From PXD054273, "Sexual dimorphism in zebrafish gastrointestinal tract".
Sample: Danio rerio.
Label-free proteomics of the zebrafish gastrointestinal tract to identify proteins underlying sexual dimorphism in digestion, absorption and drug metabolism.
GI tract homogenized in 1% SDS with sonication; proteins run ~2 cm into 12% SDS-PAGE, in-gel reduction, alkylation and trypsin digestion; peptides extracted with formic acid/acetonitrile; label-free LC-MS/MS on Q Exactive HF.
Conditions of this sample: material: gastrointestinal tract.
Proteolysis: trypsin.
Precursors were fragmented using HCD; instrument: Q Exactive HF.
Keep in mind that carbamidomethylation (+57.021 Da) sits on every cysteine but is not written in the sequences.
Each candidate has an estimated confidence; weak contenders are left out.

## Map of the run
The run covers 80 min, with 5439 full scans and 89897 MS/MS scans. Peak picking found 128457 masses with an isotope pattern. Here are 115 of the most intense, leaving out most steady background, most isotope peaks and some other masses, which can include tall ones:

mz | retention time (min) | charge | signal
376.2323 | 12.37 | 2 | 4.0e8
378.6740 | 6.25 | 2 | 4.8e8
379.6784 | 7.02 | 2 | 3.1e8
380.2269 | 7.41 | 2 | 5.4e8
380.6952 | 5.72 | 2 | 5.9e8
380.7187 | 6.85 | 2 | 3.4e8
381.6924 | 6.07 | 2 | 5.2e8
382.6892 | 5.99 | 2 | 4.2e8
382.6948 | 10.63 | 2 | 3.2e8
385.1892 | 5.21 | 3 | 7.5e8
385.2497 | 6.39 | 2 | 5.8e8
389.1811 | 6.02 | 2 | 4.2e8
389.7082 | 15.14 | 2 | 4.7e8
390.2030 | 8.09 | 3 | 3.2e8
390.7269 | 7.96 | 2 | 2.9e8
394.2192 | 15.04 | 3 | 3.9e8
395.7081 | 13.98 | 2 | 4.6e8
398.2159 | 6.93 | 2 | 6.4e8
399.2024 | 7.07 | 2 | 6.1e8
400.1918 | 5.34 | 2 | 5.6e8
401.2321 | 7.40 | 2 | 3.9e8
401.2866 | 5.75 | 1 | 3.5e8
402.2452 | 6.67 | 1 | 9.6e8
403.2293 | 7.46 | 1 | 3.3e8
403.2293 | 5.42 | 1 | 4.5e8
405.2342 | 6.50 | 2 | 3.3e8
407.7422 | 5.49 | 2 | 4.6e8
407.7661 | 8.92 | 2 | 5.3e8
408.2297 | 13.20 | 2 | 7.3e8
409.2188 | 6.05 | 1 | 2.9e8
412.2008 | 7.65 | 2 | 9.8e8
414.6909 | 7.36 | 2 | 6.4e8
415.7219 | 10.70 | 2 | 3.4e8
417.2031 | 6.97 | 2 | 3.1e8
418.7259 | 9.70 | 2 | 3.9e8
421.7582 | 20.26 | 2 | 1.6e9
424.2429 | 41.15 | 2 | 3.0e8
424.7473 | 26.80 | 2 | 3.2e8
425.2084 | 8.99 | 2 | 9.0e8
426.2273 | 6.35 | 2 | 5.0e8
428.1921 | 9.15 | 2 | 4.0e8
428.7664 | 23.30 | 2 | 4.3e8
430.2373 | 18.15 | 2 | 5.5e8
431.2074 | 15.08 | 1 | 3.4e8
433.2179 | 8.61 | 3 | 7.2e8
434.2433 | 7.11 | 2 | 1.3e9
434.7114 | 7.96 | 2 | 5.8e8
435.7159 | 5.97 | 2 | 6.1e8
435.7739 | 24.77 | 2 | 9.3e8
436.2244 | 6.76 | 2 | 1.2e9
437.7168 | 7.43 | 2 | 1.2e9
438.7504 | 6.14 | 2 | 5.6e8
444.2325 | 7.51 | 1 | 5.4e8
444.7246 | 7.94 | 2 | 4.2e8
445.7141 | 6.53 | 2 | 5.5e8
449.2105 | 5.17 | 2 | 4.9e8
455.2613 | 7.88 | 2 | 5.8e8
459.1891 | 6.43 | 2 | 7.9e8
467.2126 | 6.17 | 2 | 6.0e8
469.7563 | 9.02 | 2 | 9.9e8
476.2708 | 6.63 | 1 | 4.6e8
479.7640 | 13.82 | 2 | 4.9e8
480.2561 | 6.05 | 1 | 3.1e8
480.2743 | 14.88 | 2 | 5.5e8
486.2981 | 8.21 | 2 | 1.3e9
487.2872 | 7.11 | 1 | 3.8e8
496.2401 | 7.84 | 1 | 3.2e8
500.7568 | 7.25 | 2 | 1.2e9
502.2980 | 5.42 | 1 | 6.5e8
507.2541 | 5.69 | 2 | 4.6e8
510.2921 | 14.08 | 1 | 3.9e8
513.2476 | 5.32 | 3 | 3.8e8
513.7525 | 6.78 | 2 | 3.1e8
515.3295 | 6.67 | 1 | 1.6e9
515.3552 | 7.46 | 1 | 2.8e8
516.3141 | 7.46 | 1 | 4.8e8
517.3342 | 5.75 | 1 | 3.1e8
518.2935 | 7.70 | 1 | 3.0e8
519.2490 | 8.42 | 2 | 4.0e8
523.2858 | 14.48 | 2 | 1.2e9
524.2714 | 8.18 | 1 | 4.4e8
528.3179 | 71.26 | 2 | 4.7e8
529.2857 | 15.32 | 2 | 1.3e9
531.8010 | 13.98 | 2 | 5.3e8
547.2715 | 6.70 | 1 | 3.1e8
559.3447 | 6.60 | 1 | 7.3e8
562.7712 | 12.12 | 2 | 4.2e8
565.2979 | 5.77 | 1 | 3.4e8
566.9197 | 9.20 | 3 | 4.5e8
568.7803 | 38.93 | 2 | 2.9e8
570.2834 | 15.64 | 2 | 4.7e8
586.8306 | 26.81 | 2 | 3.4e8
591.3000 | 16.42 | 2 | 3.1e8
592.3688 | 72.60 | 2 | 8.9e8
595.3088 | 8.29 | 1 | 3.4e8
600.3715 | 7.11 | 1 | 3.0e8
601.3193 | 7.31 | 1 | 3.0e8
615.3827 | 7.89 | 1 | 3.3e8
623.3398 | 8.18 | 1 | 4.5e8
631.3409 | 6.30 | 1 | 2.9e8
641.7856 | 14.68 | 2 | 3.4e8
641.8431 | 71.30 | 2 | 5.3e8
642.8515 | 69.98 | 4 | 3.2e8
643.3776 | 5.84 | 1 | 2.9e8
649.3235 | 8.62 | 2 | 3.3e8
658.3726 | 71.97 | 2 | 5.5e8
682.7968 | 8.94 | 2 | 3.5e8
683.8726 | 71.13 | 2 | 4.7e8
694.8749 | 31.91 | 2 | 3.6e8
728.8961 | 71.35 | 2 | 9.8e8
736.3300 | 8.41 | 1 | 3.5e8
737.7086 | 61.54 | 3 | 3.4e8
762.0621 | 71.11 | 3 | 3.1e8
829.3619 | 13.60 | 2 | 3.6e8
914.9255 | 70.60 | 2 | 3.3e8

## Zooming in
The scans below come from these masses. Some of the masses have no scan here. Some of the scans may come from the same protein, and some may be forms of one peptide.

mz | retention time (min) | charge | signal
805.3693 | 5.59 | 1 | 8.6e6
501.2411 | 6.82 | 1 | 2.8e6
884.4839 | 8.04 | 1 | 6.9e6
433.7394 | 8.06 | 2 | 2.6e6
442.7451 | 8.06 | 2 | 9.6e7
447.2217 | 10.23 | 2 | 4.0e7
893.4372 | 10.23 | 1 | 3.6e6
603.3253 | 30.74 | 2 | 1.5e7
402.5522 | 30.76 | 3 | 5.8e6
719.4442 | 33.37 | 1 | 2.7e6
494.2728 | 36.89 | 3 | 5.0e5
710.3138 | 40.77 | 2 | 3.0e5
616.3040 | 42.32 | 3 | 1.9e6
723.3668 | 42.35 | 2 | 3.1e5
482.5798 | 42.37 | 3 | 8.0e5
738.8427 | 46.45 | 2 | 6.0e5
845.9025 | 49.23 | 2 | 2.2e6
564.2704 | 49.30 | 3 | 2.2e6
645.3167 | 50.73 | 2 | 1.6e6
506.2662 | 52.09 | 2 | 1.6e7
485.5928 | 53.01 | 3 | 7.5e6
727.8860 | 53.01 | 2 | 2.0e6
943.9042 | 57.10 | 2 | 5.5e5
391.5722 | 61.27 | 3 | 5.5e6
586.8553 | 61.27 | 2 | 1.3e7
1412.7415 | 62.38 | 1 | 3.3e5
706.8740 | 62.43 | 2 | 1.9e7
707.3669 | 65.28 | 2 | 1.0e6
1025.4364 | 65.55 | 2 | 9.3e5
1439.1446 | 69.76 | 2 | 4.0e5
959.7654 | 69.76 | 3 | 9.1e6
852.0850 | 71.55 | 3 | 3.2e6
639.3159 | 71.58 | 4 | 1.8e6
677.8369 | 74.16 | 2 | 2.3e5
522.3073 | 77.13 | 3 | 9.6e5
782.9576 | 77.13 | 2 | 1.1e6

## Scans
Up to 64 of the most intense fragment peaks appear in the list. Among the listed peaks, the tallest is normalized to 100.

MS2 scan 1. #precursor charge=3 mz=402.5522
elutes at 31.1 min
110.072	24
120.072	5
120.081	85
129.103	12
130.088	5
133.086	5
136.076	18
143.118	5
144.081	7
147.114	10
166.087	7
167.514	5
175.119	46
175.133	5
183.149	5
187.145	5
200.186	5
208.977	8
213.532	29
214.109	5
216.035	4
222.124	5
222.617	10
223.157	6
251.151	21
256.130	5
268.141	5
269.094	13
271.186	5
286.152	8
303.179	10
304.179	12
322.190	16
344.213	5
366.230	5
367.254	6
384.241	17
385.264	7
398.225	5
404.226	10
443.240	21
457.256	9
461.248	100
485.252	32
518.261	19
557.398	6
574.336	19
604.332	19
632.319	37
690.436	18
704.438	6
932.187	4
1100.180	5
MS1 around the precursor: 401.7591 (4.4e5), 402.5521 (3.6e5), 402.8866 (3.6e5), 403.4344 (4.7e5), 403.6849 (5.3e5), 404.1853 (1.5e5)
Peptide call: HLAYFIGTQR
ID confidence: 99%
Protein: Acta1 protein (dpp4, B5DDZ4)
Peak identities: 175.119: y1; 303.179: y2; 404.226: y3; 461.248: y4; 574.336: y5; 251.151: b2; 322.190: b3; 485.252: b4; 632.319: b5; 286.152: y2-NH3; 443.240: y4-H2O; 222.124: y4-H2O++; 222.617: y4-NH3++; 304.179: b3-H2O; 223.157: a2; 457.256: a4; 110.072: imm H; 120.081: imm F; 136.076: imm Y

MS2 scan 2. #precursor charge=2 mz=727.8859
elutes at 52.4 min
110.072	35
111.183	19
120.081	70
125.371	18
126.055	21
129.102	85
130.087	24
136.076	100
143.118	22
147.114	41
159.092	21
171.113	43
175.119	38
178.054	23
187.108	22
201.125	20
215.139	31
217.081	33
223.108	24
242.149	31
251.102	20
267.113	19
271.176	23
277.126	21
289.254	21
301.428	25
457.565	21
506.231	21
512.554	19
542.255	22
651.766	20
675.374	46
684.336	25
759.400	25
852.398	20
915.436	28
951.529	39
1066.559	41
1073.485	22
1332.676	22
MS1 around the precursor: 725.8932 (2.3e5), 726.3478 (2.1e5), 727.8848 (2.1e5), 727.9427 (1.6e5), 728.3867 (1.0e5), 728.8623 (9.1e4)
Peptide call: VAAFDYLVSADRK
ID confidence: 99%
Protein: Acta1 protein (dpp4, B5DDZ4)
Peak identities: 147.114: y1; 675.374: y6; 951.529: y8; 1066.559: y9; 171.113: b2; 242.149: b3; 129.102: y1-H2O; 130.087: y1-NH3; 143.118: a2; 120.081: imm F; 136.076: imm Y

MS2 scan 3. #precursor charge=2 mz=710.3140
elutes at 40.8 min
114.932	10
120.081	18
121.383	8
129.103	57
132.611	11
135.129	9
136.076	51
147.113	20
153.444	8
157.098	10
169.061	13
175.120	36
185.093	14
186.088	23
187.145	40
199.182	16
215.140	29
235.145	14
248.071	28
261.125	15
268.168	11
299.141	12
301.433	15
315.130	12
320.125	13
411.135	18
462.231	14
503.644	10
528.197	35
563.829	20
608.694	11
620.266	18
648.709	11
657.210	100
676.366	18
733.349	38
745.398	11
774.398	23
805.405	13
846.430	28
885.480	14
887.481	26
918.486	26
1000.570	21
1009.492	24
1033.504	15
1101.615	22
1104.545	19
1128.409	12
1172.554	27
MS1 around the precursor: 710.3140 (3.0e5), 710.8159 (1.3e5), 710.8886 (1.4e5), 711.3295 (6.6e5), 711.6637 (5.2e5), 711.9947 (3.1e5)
Peptide call: SCYYILSNDER
ID confidence: 99%
Protein: Acta1 protein (dpp4, B5DDZ4)
Peak identities: 175.120: y1; 620.266: y5; 733.349: y6; 846.430: y7; 1009.492: y8; 1172.554: y9; 248.071: b2; 411.135: b3; 136.076: imm Y

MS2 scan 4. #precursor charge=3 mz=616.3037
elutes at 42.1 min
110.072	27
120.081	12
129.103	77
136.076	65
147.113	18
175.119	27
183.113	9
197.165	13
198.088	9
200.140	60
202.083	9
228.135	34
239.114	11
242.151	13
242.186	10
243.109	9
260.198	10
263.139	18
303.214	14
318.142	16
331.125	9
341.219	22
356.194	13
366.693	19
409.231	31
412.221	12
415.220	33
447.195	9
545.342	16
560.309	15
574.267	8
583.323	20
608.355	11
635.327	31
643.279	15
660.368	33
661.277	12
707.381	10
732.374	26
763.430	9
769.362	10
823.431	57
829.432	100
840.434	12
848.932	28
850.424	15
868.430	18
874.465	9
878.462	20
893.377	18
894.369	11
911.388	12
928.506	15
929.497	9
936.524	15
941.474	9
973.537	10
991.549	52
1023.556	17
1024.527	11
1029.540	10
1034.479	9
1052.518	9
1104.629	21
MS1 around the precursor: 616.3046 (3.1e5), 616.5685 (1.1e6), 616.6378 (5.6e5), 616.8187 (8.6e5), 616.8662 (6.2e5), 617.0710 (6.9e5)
Peptide call: HTYTASYSIYDLEKR
ID confidence: 99%
Protein: Acta1 protein (dpp4, B5DDZ4)
Peak identities: 175.119: y1; 303.214: y2; 545.342: y4; 660.368: y5; 823.431: y6; 412.221: y6++; 936.524: y7; 1023.556: y8; 239.114: b2; 574.267: b5; 911.388: b8; 243.109: b4-H2O++; 643.279: b6-H2O; 893.377: b8-H2O; 447.195: b8-H2O++; 110.072: imm H; 136.076: imm Y
Probably co-isolated: NLLQNPSPYGVNHTVPPPEPHR/4 at m/z 616.57, with 228.135: b2; 341.219: b3; 409.231: y3; 583.323: b5; 635.327: y5; 829.432: y7; 928.506: y8

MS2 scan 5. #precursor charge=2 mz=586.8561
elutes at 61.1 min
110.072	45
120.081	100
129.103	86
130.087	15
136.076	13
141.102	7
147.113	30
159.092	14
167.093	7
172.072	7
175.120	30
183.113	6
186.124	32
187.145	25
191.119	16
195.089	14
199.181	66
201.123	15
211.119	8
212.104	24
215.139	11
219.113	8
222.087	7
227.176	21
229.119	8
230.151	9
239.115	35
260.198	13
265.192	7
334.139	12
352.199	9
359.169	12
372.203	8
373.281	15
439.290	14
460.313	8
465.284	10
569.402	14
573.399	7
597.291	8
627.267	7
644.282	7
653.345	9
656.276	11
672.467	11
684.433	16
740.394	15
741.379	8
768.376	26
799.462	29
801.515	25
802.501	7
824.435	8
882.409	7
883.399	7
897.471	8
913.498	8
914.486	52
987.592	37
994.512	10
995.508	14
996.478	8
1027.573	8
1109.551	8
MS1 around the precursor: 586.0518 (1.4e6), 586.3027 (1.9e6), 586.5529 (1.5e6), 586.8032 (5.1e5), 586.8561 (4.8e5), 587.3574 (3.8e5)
Peptide call: GKWEVISILK
ID confidence: 99%
Protein: Acta1 protein (dpp4, B5DDZ4)
Peak identities: 147.113: y1; 260.198: y2; 373.281: y3; 460.313: y4; 573.399: y5; 672.467: y6; 801.515: y7; 987.592: y8; 186.124: b2; 372.203: b3; 129.103: y1-H2O; 130.087: y1-NH3; 159.092: imm W

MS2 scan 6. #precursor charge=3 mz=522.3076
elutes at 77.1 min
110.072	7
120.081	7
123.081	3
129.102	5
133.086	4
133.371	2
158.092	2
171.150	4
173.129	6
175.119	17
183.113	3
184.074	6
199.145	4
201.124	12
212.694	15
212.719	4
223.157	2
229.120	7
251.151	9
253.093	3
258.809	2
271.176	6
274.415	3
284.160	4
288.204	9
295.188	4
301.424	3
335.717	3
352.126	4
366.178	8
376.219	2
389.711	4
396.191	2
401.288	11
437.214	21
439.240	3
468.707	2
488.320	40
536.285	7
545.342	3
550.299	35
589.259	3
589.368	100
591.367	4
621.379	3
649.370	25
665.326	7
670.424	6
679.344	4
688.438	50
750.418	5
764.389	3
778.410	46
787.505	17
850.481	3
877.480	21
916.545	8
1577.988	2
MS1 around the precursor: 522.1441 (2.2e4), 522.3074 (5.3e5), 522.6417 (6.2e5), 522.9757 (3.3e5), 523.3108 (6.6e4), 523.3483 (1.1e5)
Peptide call: LHDAIVEVVTSLLR
ID confidence: 99%
Protein: Dynamin-1-like protein (dnm1l, Q7SXN5)
Peak identities: 175.119: y1; 288.204: y2; 401.288: y3; 488.320: y4; 589.368: y5; 295.188: y5++; 688.438: y6; 787.505: y7; 916.545: y8; 251.151: b2; 366.178: b3; 437.214: b4; 550.299: b5; 649.370: b6; 778.410: b7; 389.711: b7++; 877.480: b8; 439.240: b8++; 158.092: y1-NH3; 271.176: y2-NH3; 670.424: y6-H2O; 335.717: y6-H2O++; 591.367: y11-H2O++; 223.157: a2; 750.418: a7; 171.150: int. VV-CO; 173.129: int. VT-CO; 183.113: int. VT-H2O; 199.145: int. VV; 201.124: int. VT; 229.120: int. VE; 253.093: int. HD; 110.072: imm H

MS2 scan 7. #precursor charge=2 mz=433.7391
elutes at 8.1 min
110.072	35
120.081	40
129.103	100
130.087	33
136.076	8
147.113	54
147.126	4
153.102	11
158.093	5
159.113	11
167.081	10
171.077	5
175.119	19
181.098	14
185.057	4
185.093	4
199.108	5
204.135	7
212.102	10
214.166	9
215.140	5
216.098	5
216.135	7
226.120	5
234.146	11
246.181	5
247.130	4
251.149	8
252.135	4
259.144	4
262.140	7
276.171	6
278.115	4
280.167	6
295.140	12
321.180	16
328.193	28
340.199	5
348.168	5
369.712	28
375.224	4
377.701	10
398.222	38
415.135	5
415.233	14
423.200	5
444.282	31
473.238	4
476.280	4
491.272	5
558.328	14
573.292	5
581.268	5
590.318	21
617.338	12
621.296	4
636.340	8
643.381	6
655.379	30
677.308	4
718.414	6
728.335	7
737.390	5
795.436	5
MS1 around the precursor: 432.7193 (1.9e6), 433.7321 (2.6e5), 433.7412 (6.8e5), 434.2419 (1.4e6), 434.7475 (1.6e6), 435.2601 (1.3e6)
Peptide call: AGT(-h2o)PNPTVK
ID confidence: 90%
Protein: Acta1 protein (dpp4, B5DDZ4)
Peak identities: 147.113: y1; 246.181: y2; 444.282: y4; 558.328: y5; 655.379: y6; 328.193: y6++; 369.712: y7++; 795.436: y8; 398.222: y8++; 212.102: b3; 423.200: b5; 621.296: b7; 129.103: y1-H2O; 130.087: y1-NH3; 295.140: int. T(-h2o)PN

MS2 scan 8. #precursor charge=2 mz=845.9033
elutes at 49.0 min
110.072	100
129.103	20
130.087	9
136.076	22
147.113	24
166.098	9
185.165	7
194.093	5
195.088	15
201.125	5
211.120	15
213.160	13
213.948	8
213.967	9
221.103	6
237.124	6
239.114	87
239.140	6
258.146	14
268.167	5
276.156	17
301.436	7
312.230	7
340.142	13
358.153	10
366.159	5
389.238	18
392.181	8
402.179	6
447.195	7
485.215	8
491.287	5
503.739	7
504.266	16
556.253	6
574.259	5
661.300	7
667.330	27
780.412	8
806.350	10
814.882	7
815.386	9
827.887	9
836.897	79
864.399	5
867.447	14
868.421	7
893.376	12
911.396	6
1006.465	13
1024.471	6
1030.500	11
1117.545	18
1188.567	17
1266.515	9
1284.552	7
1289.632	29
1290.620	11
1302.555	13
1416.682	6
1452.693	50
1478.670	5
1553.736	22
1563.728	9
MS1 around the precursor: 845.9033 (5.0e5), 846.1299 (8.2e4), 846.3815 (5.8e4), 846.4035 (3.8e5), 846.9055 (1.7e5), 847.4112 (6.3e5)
Against scan 4, the neutral mass is about 156.10 Da lighter. Shared peaks include that scan's b2, b5 and b8. Shifted by that mass: scan 4's y2 to 147.113 (y1 here), y4 to 389.238 (y3 here), y5 to 504.266 (y4 here), y6 to 667.330 (y5 here), y7 to 780.412 (y6 here).
Peptide call: HTYTASYSIYDLEK
ID confidence: 99%
Protein: Acta1 protein (dpp4, B5DDZ4)
Peak identities: 147.113: y1; 276.156: y2; 389.238: y3; 504.266: y4; 667.330: y5; 780.412: y6; 867.447: y7; 1030.500: y8; 1117.545: y9; 1188.567: y10; 1289.632: y11; 1452.693: y12; 1553.736: y13; 239.114: b2; 402.179: b3; 574.259: b5; 661.300: b6; 911.396: b8; 1024.471: b9; 1302.555: b11; 129.103: y1-H2O; 130.087: y1-NH3; 258.146: y2-H2O; 221.103: b2-H2O; 485.215: b4-H2O; 556.253: b5-H2O; 806.350: b7-H2O; 893.376: b8-H2O; 447.195: b8-H2O++; 1006.465: b9-H2O; 503.739: b9-H2O++; 1284.552: b11-H2O; 211.120: a2; 836.897: prec-H2O++; 201.125: int. SI; 392.181: int. IYD; 110.072: imm H; 136.076: imm Y

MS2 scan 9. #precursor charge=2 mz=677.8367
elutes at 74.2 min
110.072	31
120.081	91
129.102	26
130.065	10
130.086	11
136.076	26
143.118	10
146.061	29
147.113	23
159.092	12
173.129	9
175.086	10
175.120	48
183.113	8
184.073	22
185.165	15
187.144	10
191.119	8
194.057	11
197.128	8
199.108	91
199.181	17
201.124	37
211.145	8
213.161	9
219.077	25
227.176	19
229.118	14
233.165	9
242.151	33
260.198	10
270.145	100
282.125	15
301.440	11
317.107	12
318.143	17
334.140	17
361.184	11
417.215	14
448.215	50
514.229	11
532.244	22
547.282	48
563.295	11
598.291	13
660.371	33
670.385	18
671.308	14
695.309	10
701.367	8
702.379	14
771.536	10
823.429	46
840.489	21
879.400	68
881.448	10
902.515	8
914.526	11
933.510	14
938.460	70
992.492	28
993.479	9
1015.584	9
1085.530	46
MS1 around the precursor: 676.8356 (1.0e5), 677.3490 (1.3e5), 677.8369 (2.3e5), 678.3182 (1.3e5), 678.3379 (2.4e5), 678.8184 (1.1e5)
Peptide call: (fo)-VAAFDYLVSADR
ID confidence: 85%
Not ruled out: another sequence or form (confidence 15%)
Protein: Acta1 protein (dpp4, B5DDZ4)
Peak identities: 175.120: y1; 361.184: y3; 448.215: y4; 547.282: y5; 660.371: y6; 823.429: y7; 938.460: y8; 1085.530: y9; 199.108: b2; 270.145: b3; 417.215: b4; 532.244: b5; 695.309: b6; 514.229: b5-H2O; 242.151: a3; 185.165: int. LV-CO; 213.161: int. LV; 334.140: int. AFD; 120.081: imm F; 136.076: imm Y

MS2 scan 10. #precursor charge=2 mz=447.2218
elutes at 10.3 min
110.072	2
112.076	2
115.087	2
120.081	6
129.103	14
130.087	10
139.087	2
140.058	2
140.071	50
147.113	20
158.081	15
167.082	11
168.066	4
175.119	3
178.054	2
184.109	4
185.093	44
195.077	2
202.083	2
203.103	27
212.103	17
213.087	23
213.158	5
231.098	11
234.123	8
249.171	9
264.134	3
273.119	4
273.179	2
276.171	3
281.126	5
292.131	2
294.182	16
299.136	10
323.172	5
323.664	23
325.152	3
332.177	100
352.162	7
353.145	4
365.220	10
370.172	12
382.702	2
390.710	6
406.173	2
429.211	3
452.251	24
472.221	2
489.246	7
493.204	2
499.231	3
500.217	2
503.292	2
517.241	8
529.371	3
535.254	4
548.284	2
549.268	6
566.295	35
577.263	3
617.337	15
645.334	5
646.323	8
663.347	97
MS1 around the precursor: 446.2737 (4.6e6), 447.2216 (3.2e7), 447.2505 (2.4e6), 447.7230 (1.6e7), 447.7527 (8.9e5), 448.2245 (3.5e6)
Peptide call: ETPNSAFK
ID confidence: 99%
Protein: Acta1 protein (dpp4, B5DDZ4)
Peak identities: 147.113: y1; 294.182: y2; 365.220: y3; 452.251: y4; 566.295: y5; 663.347: y6; 332.177: y6++; 382.702: y7++; 231.098: b2; 129.103: y1-H2O; 130.087: y1-NH3; 276.171: y2-H2O; 548.284: y5-H2O; 549.268: y5-NH3; 645.334: y6-H2O; 646.323: y6-NH3; 323.172: y6-H2O++; 323.664: y6-NH3++; 213.087: b2-H2O; 203.103: a2; 184.109: int. PN-CO; 202.083: int. NS; 212.103: int. PN; 273.119: int. NSA; 281.126: int. PNS-H2O; 299.136: int. PNS; 370.172: int. PNSA; 517.241: int. PNSAF; 120.081: imm F

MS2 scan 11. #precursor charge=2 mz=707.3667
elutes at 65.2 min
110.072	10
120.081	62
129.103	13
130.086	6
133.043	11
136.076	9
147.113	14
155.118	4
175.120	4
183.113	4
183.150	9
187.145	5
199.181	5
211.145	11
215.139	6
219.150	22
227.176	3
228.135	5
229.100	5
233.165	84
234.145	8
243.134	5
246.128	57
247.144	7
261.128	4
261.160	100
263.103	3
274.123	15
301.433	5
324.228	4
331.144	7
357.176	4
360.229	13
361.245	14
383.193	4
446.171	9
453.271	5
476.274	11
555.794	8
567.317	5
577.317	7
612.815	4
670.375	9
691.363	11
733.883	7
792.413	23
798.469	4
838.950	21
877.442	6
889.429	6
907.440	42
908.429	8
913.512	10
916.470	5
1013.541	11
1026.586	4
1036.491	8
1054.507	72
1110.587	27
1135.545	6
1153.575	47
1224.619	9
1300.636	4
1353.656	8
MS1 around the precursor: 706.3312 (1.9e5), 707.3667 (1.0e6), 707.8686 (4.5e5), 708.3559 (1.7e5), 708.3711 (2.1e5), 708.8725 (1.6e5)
Peptide call: LFVFDTNTN(deam)TIK
ID confidence: 99%
Protein: Acta1 protein (dpp4, B5DDZ4)
Peak identities: 147.113: y1; 361.245: y3; 476.274: y4; 577.317: y5; 691.363: y6; 792.413: y7; 907.440: y8; 1054.507: y9; 1153.575: y10; 1300.636: y11; 261.160: b2; 360.229: b3; 129.103: y1-H2O; 130.086: y1-NH3; 889.429: y8-H2O; 1036.491: y9-H2O; 233.165: a2; 187.145: int. TI-CO; 215.139: int. TI; 219.150: int. FV-CO; 247.144: int. FV; 263.103: int. FD; 120.081: imm F

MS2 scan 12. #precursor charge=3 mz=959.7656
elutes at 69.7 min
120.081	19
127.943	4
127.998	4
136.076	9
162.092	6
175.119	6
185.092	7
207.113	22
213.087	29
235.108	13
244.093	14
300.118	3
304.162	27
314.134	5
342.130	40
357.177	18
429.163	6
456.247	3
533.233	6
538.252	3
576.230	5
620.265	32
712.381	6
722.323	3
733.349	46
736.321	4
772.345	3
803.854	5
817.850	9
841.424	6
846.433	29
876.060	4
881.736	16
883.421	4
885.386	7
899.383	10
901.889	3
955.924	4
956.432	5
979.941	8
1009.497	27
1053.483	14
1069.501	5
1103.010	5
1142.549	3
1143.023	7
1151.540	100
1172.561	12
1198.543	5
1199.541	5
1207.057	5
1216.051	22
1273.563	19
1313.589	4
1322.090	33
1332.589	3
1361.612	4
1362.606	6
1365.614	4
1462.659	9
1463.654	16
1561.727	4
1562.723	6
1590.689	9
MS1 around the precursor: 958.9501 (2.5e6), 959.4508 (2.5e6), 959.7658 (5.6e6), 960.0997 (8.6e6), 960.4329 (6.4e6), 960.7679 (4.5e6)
Compared with scan 3, this peptide measures about 1457.66 Da heavier. The peaks in common include scan 3's y1, y5, y6, y7 and y8.
Peptide call: FSPDEPVFRPDGNSCYYILSNDER
ID confidence: 99%
Protein: Acta1 protein (dpp4, B5DDZ4)
Peak identities: 175.119: y1; 304.162: y2; 533.233: y4; 620.265: y5; 733.349: y6; 846.433: y7; 1009.497: y8; 1332.589: y10; 1590.689: y13; 901.889: y15++; 979.941: y16++; 1053.483: y17++; 1103.010: y18++; 1151.540: y19++; 1216.051: y20++; 1273.563: y21++; 1322.090: y22++; 881.736: y22+++; 1365.614: y23++; 235.108: b2; 576.230: b5; 772.345: b7; 1143.023: y19-NH3++; 1207.057: y20-H2O++; 1313.589: y22-NH3++; 207.113: a2; 185.092: int. SP; 213.087: int. PD; 300.118: int. SPD; 342.130: int. PDE; 429.163: int. SPDE; 538.252: int. PDEPV; 712.381: int. PVFRPD; 120.081: imm F; 136.076: imm Y

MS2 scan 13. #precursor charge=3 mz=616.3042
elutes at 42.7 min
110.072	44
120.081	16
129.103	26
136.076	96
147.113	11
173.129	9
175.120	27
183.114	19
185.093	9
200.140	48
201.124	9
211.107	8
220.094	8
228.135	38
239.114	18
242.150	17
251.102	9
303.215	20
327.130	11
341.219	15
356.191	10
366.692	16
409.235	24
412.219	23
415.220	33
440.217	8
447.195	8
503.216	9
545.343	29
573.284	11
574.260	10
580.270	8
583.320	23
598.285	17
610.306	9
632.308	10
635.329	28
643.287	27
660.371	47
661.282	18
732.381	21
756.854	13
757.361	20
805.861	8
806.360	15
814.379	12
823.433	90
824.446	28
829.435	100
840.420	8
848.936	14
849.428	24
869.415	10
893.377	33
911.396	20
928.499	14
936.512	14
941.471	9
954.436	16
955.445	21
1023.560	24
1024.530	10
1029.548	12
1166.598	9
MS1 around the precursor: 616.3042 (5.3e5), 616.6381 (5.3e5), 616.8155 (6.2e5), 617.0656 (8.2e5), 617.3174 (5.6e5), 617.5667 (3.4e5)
Same precursor as scan 4. The peaks in common include that scan's y1, y2, y4, y5, y6, y6++, y7 and y8.
Peptide call: HTYTASYSIYDLEKR
ID confidence: 99%
Protein: Acta1 protein (dpp4, B5DDZ4)
Peak identities: 175.120: y1; 303.215: y2; 545.343: y4; 660.371: y5; 823.433: y6; 412.219: y6++; 936.512: y7; 1023.560: y8; 239.114: b2; 574.260: b5; 911.396: b8; 643.287: b6-H2O; 806.360: b7-H2O; 893.377: b8-H2O; 447.195: b8-H2O++; 610.306: prec-H2O+++; 173.129: int. SI-CO; 183.114: int. SI-H2O; 201.124: int. SI; 251.102: int. SY; 110.072: imm H; 136.076: imm Y
Probably co-isolated: NLLQNPSPYGVNHTVPPPEPHR/4 at m/z 616.57, with 228.135: b2; 341.219: b3; 409.235: y3; 583.320: b5; 635.329: y5; 732.381: y6; 829.435: y7; 928.499: y8; 1029.548: y9

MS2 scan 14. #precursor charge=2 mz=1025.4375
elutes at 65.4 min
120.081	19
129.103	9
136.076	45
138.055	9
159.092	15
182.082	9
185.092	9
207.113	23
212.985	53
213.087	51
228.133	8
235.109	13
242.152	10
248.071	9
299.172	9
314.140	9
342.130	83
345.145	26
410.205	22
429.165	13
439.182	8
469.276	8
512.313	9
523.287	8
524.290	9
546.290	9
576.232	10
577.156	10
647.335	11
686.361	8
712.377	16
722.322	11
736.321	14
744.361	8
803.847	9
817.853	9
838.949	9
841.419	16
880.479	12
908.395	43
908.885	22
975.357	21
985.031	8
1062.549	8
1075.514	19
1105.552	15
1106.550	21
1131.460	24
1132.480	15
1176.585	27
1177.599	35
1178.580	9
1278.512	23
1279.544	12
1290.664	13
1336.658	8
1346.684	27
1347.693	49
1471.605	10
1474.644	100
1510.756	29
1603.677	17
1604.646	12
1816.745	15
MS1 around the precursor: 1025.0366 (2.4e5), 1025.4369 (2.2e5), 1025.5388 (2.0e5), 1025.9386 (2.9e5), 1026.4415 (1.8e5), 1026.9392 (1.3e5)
Relative to scan 12, this peptide measures about 827.41 Da lighter. The peaks in common include that scan's b2 and b5. Moved by the same mass, divided by the ion's charge: that scan's y8 to 182.082 (y1 here), y22++ to 908.395 (y15++ here).
Peptide call: FSPDEPVFRPDGNSCYY
ID confidence: 99%
Protein: Acta1 protein (dpp4, B5DDZ4)
Peak identities: 182.082: y1; 345.145: y2; 975.357: y8; 1131.460: y9; 1278.512: y10; 1474.644: y12; 1603.677: y13; 908.395: y15++; 235.109: b2; 576.232: b5; 1075.514: b9; 207.113: a2; 342.130: int. PDE; 429.165: int. SPDE; 439.182: int. PDEP; 712.377: int. PVFRPD; 120.081: imm F; 136.076: imm Y

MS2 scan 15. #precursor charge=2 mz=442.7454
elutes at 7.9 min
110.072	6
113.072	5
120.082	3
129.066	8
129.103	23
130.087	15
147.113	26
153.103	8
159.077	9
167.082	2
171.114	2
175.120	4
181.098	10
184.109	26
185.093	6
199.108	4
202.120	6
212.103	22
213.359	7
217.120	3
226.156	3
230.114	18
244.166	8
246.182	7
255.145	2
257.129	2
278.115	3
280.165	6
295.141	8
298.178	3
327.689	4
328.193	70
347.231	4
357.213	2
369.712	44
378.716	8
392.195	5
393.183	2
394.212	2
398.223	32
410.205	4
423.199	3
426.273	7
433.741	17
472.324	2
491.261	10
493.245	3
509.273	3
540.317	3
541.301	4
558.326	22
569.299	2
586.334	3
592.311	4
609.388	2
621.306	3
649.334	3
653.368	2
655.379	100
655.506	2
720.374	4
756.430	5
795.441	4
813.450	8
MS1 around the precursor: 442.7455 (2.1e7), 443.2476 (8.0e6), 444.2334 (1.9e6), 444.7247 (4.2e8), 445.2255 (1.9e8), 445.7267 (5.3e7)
Relative to scan 7, this peptide measures about 18.01 Da heavier. Shared peaks include scan 7's y1, y2, y5, y6 and y6++. Moved by the same mass, divided by the ion's charge: scan 7's b3 to 230.114, y7++ to 378.716, y8 to 813.450.
Peptide call: AGTPNPTVK
ID confidence: 99%
Protein: Acta1 protein (dpp4, B5DDZ4)
Peak identities: 147.113: y1; 246.182: y2; 347.231: y3; 558.326: y5; 655.379: y6; 328.193: y6++; 756.430: y7; 378.716: y7++; 813.450: y8; 129.066: b2; 230.114: b3; 129.103: y1-H2O; 130.087: y1-NH3; 426.273: y4-H2O; 540.317: y5-H2O; 541.301: y5-NH3; 369.712: y7-H2O++; 795.441: y8-H2O; 398.223: y8-H2O++; 212.103: b3-H2O; 423.199: b5-H2O; 621.306: b7-H2O; 720.374: b8-H2O; 202.120: a3; 433.741: prec-H2O++; 159.077: int. GT; 171.114: int. TP-CO; 181.098: int. TP-H2O; 199.108: int. TP; 280.165: int. PTV-H2O; 298.178: int. PTV; 410.205: int. TPNP; 509.273: int. PNPTV

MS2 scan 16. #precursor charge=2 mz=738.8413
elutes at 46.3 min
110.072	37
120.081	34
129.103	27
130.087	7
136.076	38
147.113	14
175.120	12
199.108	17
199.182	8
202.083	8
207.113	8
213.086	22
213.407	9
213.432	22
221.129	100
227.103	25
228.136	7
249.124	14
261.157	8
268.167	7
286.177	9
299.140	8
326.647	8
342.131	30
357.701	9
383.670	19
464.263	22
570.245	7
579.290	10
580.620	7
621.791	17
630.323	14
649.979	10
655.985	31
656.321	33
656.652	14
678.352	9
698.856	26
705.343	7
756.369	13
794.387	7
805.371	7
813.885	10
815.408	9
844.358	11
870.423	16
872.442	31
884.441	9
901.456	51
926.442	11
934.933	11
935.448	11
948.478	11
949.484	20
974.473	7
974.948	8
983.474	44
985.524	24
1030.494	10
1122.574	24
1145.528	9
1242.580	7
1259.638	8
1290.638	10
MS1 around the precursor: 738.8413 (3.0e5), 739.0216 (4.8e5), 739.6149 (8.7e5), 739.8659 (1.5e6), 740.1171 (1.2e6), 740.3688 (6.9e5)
Compared with scan 14, the neutral mass is about 573.19 Da lighter. Shifted by that mass, divided by the ion's charge: scan 14's y12 to 901.456 (y8 here), y13 to 1030.494 (y9 here), y15++ to 621.791 (y11++ here).
Peptide call: FSPDEPVFRPDGN
ID confidence: 85%
Not ruled out: another sequence or form (confidence 15%)
Protein: Acta1 protein (dpp4, B5DDZ4)
Peak identities: 705.343: y6; 901.456: y8; 1030.494: y9; 1145.528: y10; 1242.580: y11; 621.791: y11++; 884.441: y8-NH3; 207.113: a2; 120.081: imm F

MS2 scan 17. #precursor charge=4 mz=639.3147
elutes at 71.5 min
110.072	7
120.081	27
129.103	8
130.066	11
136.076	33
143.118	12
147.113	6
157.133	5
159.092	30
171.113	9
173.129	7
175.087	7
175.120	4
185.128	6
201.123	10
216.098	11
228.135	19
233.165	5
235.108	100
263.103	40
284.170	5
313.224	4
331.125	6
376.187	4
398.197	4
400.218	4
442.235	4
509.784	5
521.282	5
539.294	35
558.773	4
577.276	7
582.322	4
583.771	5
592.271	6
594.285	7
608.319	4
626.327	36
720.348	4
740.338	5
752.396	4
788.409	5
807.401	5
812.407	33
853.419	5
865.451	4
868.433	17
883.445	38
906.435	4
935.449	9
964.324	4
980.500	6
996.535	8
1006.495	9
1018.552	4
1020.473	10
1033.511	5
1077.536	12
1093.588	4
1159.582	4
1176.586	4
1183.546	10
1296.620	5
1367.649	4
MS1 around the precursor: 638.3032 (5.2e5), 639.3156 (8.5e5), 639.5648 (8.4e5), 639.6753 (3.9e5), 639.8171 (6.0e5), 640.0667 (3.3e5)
Peptide call: DFINTDIPHDVQYLAWSPTGHK
ID confidence: 99%
Protein: Acta1 protein (dpp4, B5DDZ4)
Peak identities: 147.113: y1; 284.170: y2; 539.294: y5; 626.327: y6; 812.407: y7; 883.445: y8; 996.535: y9; 1159.582: y10; 868.433: y15++; 263.103: b2; 376.187: b3; 129.103: y1-H2O; 521.282: y5-H2O; 608.319: y6-H2O; 398.197: y7-NH3++; 235.108: a2; 157.133: int. LA-CO; 185.128: int. LA; 216.098: int. NT; 228.135: int. IN; 331.125: int. NTD; 577.276: int. PHDVQ; 740.338: int. PHDVQY; 110.072: imm H; 120.081: imm F; 136.076: imm Y; 159.092: imm W

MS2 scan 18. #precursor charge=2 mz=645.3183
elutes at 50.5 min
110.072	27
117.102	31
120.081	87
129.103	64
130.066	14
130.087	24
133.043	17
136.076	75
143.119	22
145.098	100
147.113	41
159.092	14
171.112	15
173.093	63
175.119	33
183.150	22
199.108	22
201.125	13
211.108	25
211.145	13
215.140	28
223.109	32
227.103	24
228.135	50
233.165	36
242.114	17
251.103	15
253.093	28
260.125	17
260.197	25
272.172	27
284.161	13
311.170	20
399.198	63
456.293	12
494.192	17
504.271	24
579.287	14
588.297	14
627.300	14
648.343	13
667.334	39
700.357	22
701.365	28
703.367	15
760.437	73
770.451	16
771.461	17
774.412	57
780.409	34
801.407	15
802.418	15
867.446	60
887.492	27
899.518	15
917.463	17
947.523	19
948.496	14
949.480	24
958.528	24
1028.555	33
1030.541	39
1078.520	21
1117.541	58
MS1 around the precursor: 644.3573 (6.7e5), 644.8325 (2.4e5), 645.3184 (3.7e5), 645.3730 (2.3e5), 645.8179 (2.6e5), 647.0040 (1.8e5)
Compared with scan 8, the neutral mass is about 401.17 Da lighter. Shared peaks include scan 8's y1, y4, y5, y6, y7 and y9. Shifted by that mass: scan 8's b5 to 173.093 (b2 here), b6 to 260.125 (b3 here).
Peptide call: TASYSIYDLEK
ID confidence: 98%
Protein: Acta1 protein (dpp4, B5DDZ4)
Peak identities: 147.113: y1; 504.271: y4; 667.334: y5; 780.409: y6; 867.446: y7; 1117.541: y9; 173.093: b2; 260.125: b3; 129.103: y1-H2O; 130.087: y1-NH3; 242.114: b3-H2O; 145.098: a2; 136.076: imm Y

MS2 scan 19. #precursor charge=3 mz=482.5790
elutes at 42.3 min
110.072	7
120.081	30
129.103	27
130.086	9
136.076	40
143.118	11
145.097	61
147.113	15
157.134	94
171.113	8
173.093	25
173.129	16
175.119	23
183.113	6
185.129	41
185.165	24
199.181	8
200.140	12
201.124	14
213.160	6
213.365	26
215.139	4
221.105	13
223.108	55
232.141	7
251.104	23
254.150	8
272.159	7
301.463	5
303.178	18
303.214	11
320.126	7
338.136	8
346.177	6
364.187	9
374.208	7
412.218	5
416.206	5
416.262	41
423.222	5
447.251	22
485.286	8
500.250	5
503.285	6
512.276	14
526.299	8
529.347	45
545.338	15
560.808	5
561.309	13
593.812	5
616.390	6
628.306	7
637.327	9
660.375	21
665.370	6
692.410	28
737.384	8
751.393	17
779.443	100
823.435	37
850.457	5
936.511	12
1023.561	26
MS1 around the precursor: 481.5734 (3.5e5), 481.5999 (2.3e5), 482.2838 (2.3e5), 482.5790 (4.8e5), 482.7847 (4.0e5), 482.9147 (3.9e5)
Against scan 18, the neutral mass is about 156.09 Da heavier. The peaks in common include scan 18's b2. Moved by the same mass: scan 18's y1 to 303.214 (y2 here), y4 to 660.375 (y5 here), y5 to 823.435 (y6 here), y6 to 936.511 (y7 here), y7 to 1023.561 (y8 here).
Peptide call: TASYSIYDLEKR
ID confidence: 99%
Protein: Acta1 protein (dpp4, B5DDZ4)
Peak identities: 175.119: y1; 303.214: y2; 545.338: y4; 660.375: y5; 823.435: y6; 412.218: y6++; 936.511: y7; 1023.561: y8; 512.276: y8++; 593.812: y9++; 637.327: y10++; 173.093: b2; 145.097: a2; 320.126: int. SYS-H2O; 338.136: int. SYS; 346.177: int. YSI-H2O; 364.187: int. YSI; 136.076: imm Y

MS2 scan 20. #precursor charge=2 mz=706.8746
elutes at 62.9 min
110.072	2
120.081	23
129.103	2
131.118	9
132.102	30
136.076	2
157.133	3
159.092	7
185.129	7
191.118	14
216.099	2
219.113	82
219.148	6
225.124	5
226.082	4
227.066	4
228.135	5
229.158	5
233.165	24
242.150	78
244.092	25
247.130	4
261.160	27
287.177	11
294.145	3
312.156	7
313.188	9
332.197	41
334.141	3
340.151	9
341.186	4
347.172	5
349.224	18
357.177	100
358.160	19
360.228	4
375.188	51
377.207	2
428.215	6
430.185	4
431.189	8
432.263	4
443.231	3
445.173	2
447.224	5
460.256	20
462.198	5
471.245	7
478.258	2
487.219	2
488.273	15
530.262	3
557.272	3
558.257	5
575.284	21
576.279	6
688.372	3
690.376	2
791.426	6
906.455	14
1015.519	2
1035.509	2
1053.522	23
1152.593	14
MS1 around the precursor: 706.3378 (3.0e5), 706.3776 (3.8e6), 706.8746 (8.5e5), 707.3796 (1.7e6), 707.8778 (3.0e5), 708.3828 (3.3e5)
Compared with scan 11, this peptide measures about 0.98 Da lighter. Shared peaks include scan 11's b2 and b3. Shifted by that mass: that scan's y6 to 690.376, y7 to 791.426, y8 to 906.455, y9 to 1053.522, y10 to 1152.593.
Peptide call: LFVFDTNTNTIK
ID confidence: 90%
Protein: Acta1 protein (dpp4, B5DDZ4)
Peak identities: 690.376: y6; 791.426: y7; 906.455: y8; 1053.522: y9; 1152.593: y10; 261.160: b2; 360.228: b3; 129.103: y1-H2O; 1035.509: y9-H2O; 233.165: a2; 120.081: imm F

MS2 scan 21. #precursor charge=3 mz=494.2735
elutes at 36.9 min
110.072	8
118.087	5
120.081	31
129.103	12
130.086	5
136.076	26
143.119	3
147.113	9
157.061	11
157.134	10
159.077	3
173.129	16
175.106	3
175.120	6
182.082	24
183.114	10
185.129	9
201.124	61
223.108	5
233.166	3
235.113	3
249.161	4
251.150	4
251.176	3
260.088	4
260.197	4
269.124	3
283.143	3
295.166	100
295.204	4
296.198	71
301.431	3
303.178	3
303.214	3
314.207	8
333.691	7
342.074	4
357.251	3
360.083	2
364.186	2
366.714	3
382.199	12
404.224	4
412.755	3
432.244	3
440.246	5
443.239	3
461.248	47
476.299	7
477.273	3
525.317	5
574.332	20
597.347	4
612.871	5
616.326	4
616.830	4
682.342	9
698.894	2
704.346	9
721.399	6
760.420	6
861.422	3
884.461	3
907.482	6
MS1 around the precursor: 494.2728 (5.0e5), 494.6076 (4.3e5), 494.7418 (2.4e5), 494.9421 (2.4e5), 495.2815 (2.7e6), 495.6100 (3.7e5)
Relative to scan 1, this peptide measures about 275.16 Da heavier. Shared peaks include that scan's y1, y2, y3, y4 and y5. Moved by the same mass: that scan's b3 to 597.347 (b5 here), b4 to 760.420 (b6 here), b5 to 907.482 (b7 here).
Peptide call: FKHLAYFIGTQR
ID confidence: 99%
Protein: Acta1 protein (dpp4, B5DDZ4)
Peak identities: 175.120: y1; 303.178: y2; 404.224: y3; 461.248: y4; 574.332: y5; 721.399: y6; 884.461: y7; 597.347: b5; 760.420: b6; 907.482: b7; 443.239: y4-H2O; 110.072: imm H; 120.081: imm F; 136.076: imm Y

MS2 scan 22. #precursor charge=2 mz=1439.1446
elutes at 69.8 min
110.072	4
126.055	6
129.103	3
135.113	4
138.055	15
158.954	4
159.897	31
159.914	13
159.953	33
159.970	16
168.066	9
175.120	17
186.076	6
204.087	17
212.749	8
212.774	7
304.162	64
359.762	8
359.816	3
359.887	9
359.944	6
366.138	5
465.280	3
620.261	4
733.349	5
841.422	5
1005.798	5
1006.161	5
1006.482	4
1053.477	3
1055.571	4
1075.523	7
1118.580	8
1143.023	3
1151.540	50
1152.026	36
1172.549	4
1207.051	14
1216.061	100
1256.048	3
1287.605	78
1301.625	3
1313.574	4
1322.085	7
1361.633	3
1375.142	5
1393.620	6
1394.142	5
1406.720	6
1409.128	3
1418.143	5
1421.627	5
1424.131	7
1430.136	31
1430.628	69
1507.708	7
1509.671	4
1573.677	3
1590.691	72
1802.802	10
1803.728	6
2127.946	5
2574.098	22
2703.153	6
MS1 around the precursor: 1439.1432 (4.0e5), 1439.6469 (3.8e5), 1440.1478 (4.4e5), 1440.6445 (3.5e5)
The same neutral mass as scan 12, in a different charge state and at about the same time. Recurring here: that scan's y2, y5, y6, y13, y17++, y19++, y20++ and y22++.
Peptide call: FSPDEPVFRPDGNSCYYILSNDER
ID confidence: 90%
Protein: Acta1 protein (dpp4, B5DDZ4)
Peak identities: 175.120: y1; 304.162: y2; 620.261: y5; 733.349: y6; 1172.549: y9; 1590.691: y13; 1053.477: y17++; 1151.540: y19++; 1216.061: y20++; 1322.085: y22++; 1075.523: b9; 1287.605: b11; 2574.098: b22; 2703.153: b23; 1573.677: y13-NH3; 1143.023: y19-NH3++; 1207.051: y20-H2O++; 1313.574: y22-NH3++; 2127.946: b18-NH3; 1430.136: prec-H2O++; 1430.628: prec-NH3++

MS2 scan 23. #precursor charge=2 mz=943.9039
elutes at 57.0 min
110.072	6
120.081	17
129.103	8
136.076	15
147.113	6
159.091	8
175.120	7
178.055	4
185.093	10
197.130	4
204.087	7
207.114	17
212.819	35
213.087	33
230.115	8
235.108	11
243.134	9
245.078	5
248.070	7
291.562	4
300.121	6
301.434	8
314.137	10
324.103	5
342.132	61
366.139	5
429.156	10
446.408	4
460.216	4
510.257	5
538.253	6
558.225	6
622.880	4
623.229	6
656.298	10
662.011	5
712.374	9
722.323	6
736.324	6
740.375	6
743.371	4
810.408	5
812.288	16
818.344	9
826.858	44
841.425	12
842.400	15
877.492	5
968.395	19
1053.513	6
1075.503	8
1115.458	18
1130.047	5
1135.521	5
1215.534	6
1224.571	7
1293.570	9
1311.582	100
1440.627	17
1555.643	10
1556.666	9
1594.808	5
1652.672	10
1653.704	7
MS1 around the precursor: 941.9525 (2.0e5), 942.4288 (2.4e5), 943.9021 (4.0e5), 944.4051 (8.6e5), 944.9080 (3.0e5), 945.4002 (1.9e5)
Against scan 14, this peptide measures about 163.07 Da lighter. Shared peaks include scan 14's b2 and b9. Shifted by that mass: scan 14's y8 to 812.288 (y7 here), y9 to 968.395 (y8 here), y10 to 1115.458 (y9 here), y12 to 1311.582 (y11 here), y13 to 1440.627 (y12 here).
Peptide call: FSPDEPVFRPDGNSCY
ID confidence: 90%
Protein: Acta1 protein (dpp4, B5DDZ4)
Peak identities: 812.288: y7; 968.395: y8; 1115.458: y9; 558.225: y9++; 1311.582: y11; 656.298: y11++; 1440.627: y12; 1555.643: y13; 1652.672: y14; 826.858: y14++; 235.108: b2; 1075.503: b9; 538.253: b9++; 324.103: y2-H2O; 1293.570: y11-H2O; 818.344: y14-NH3++; 207.114: a2; 185.093: int. SP; 197.130: int. PV; 213.087: int. PD; 245.078: int. DE; 248.070: int. SC; 300.121: int. SPD; 342.132: int. PDE; 712.374: int. PVFRPD; 120.081: imm F; 136.076: imm Y

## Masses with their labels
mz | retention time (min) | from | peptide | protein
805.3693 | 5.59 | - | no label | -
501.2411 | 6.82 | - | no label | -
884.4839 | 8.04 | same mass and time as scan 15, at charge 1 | AGTPNPTVK | dpp4
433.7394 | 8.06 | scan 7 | AGT(-h2o)PNPTVK | dpp4
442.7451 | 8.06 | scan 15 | AGTPNPTVK | dpp4
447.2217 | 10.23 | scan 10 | ETPNSAFK | dpp4
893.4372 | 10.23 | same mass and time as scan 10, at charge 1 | ETPNSAFK | dpp4
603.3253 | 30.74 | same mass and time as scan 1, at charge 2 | HLAYFIGTQR | dpp4
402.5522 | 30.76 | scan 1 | HLAYFIGTQR | dpp4
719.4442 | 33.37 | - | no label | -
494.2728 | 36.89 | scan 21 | FKHLAYFIGTQR | dpp4
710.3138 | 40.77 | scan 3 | SCYYILSNDER | dpp4
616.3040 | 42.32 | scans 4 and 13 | HTYTASYSIYDLEKR | dpp4
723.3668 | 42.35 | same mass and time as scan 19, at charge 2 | TASYSIYDLEKR | dpp4
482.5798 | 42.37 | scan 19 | TASYSIYDLEKR | dpp4
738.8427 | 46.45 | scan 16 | FSPDEPVFRPDGN | dpp4
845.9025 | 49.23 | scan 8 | HTYTASYSIYDLEK | dpp4
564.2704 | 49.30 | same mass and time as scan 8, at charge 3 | HTYTASYSIYDLEK | dpp4
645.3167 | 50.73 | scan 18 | TASYSIYDLEK | dpp4
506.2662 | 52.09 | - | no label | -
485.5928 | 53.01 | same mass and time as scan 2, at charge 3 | VAAFDYLVSADRK | dpp4
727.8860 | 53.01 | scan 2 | VAAFDYLVSADRK | dpp4
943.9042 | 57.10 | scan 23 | FSPDEPVFRPDGNSCY | dpp4
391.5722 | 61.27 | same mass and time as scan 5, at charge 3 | GKWEVISILK | dpp4
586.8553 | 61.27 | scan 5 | GKWEVISILK | dpp4
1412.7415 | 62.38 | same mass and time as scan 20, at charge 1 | LFVFDTNTNTIK | dpp4
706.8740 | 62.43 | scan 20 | LFVFDTNTNTIK | dpp4
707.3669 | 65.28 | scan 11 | LFVFDTNTN(deam)TIK | dpp4
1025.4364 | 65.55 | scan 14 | FSPDEPVFRPDGNSCYY | dpp4
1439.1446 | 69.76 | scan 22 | FSPDEPVFRPDGNSCYYILSNDER | dpp4
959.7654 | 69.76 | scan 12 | FSPDEPVFRPDGNSCYYILSNDER | dpp4
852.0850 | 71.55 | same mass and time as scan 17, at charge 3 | DFINTDIPHDVQYLAWSPTGHK | dpp4
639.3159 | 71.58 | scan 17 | DFINTDIPHDVQYLAWSPTGHK | dpp4
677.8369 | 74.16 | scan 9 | (fo)-VAAFDYLVSADR | dpp4
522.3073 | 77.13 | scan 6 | LHDAIVEVVTSLLR | dnm1l
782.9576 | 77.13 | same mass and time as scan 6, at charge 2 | LHDAIVEVVTSLLR | dnm1l

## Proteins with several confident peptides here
- Scans 1, 2, 3, 4, 5, 7, 8, 9, 10, 11, 12, 13, 14, 15, 16, 17, 18, 19, 20, 21, 22 and 23: 18 peptides of Acta1 protein (dpp4, B5DDZ4). These scans cover residues 95-107, 121-157, 170-177, 251-271, 340-375 and 381-390 of its 742 residues.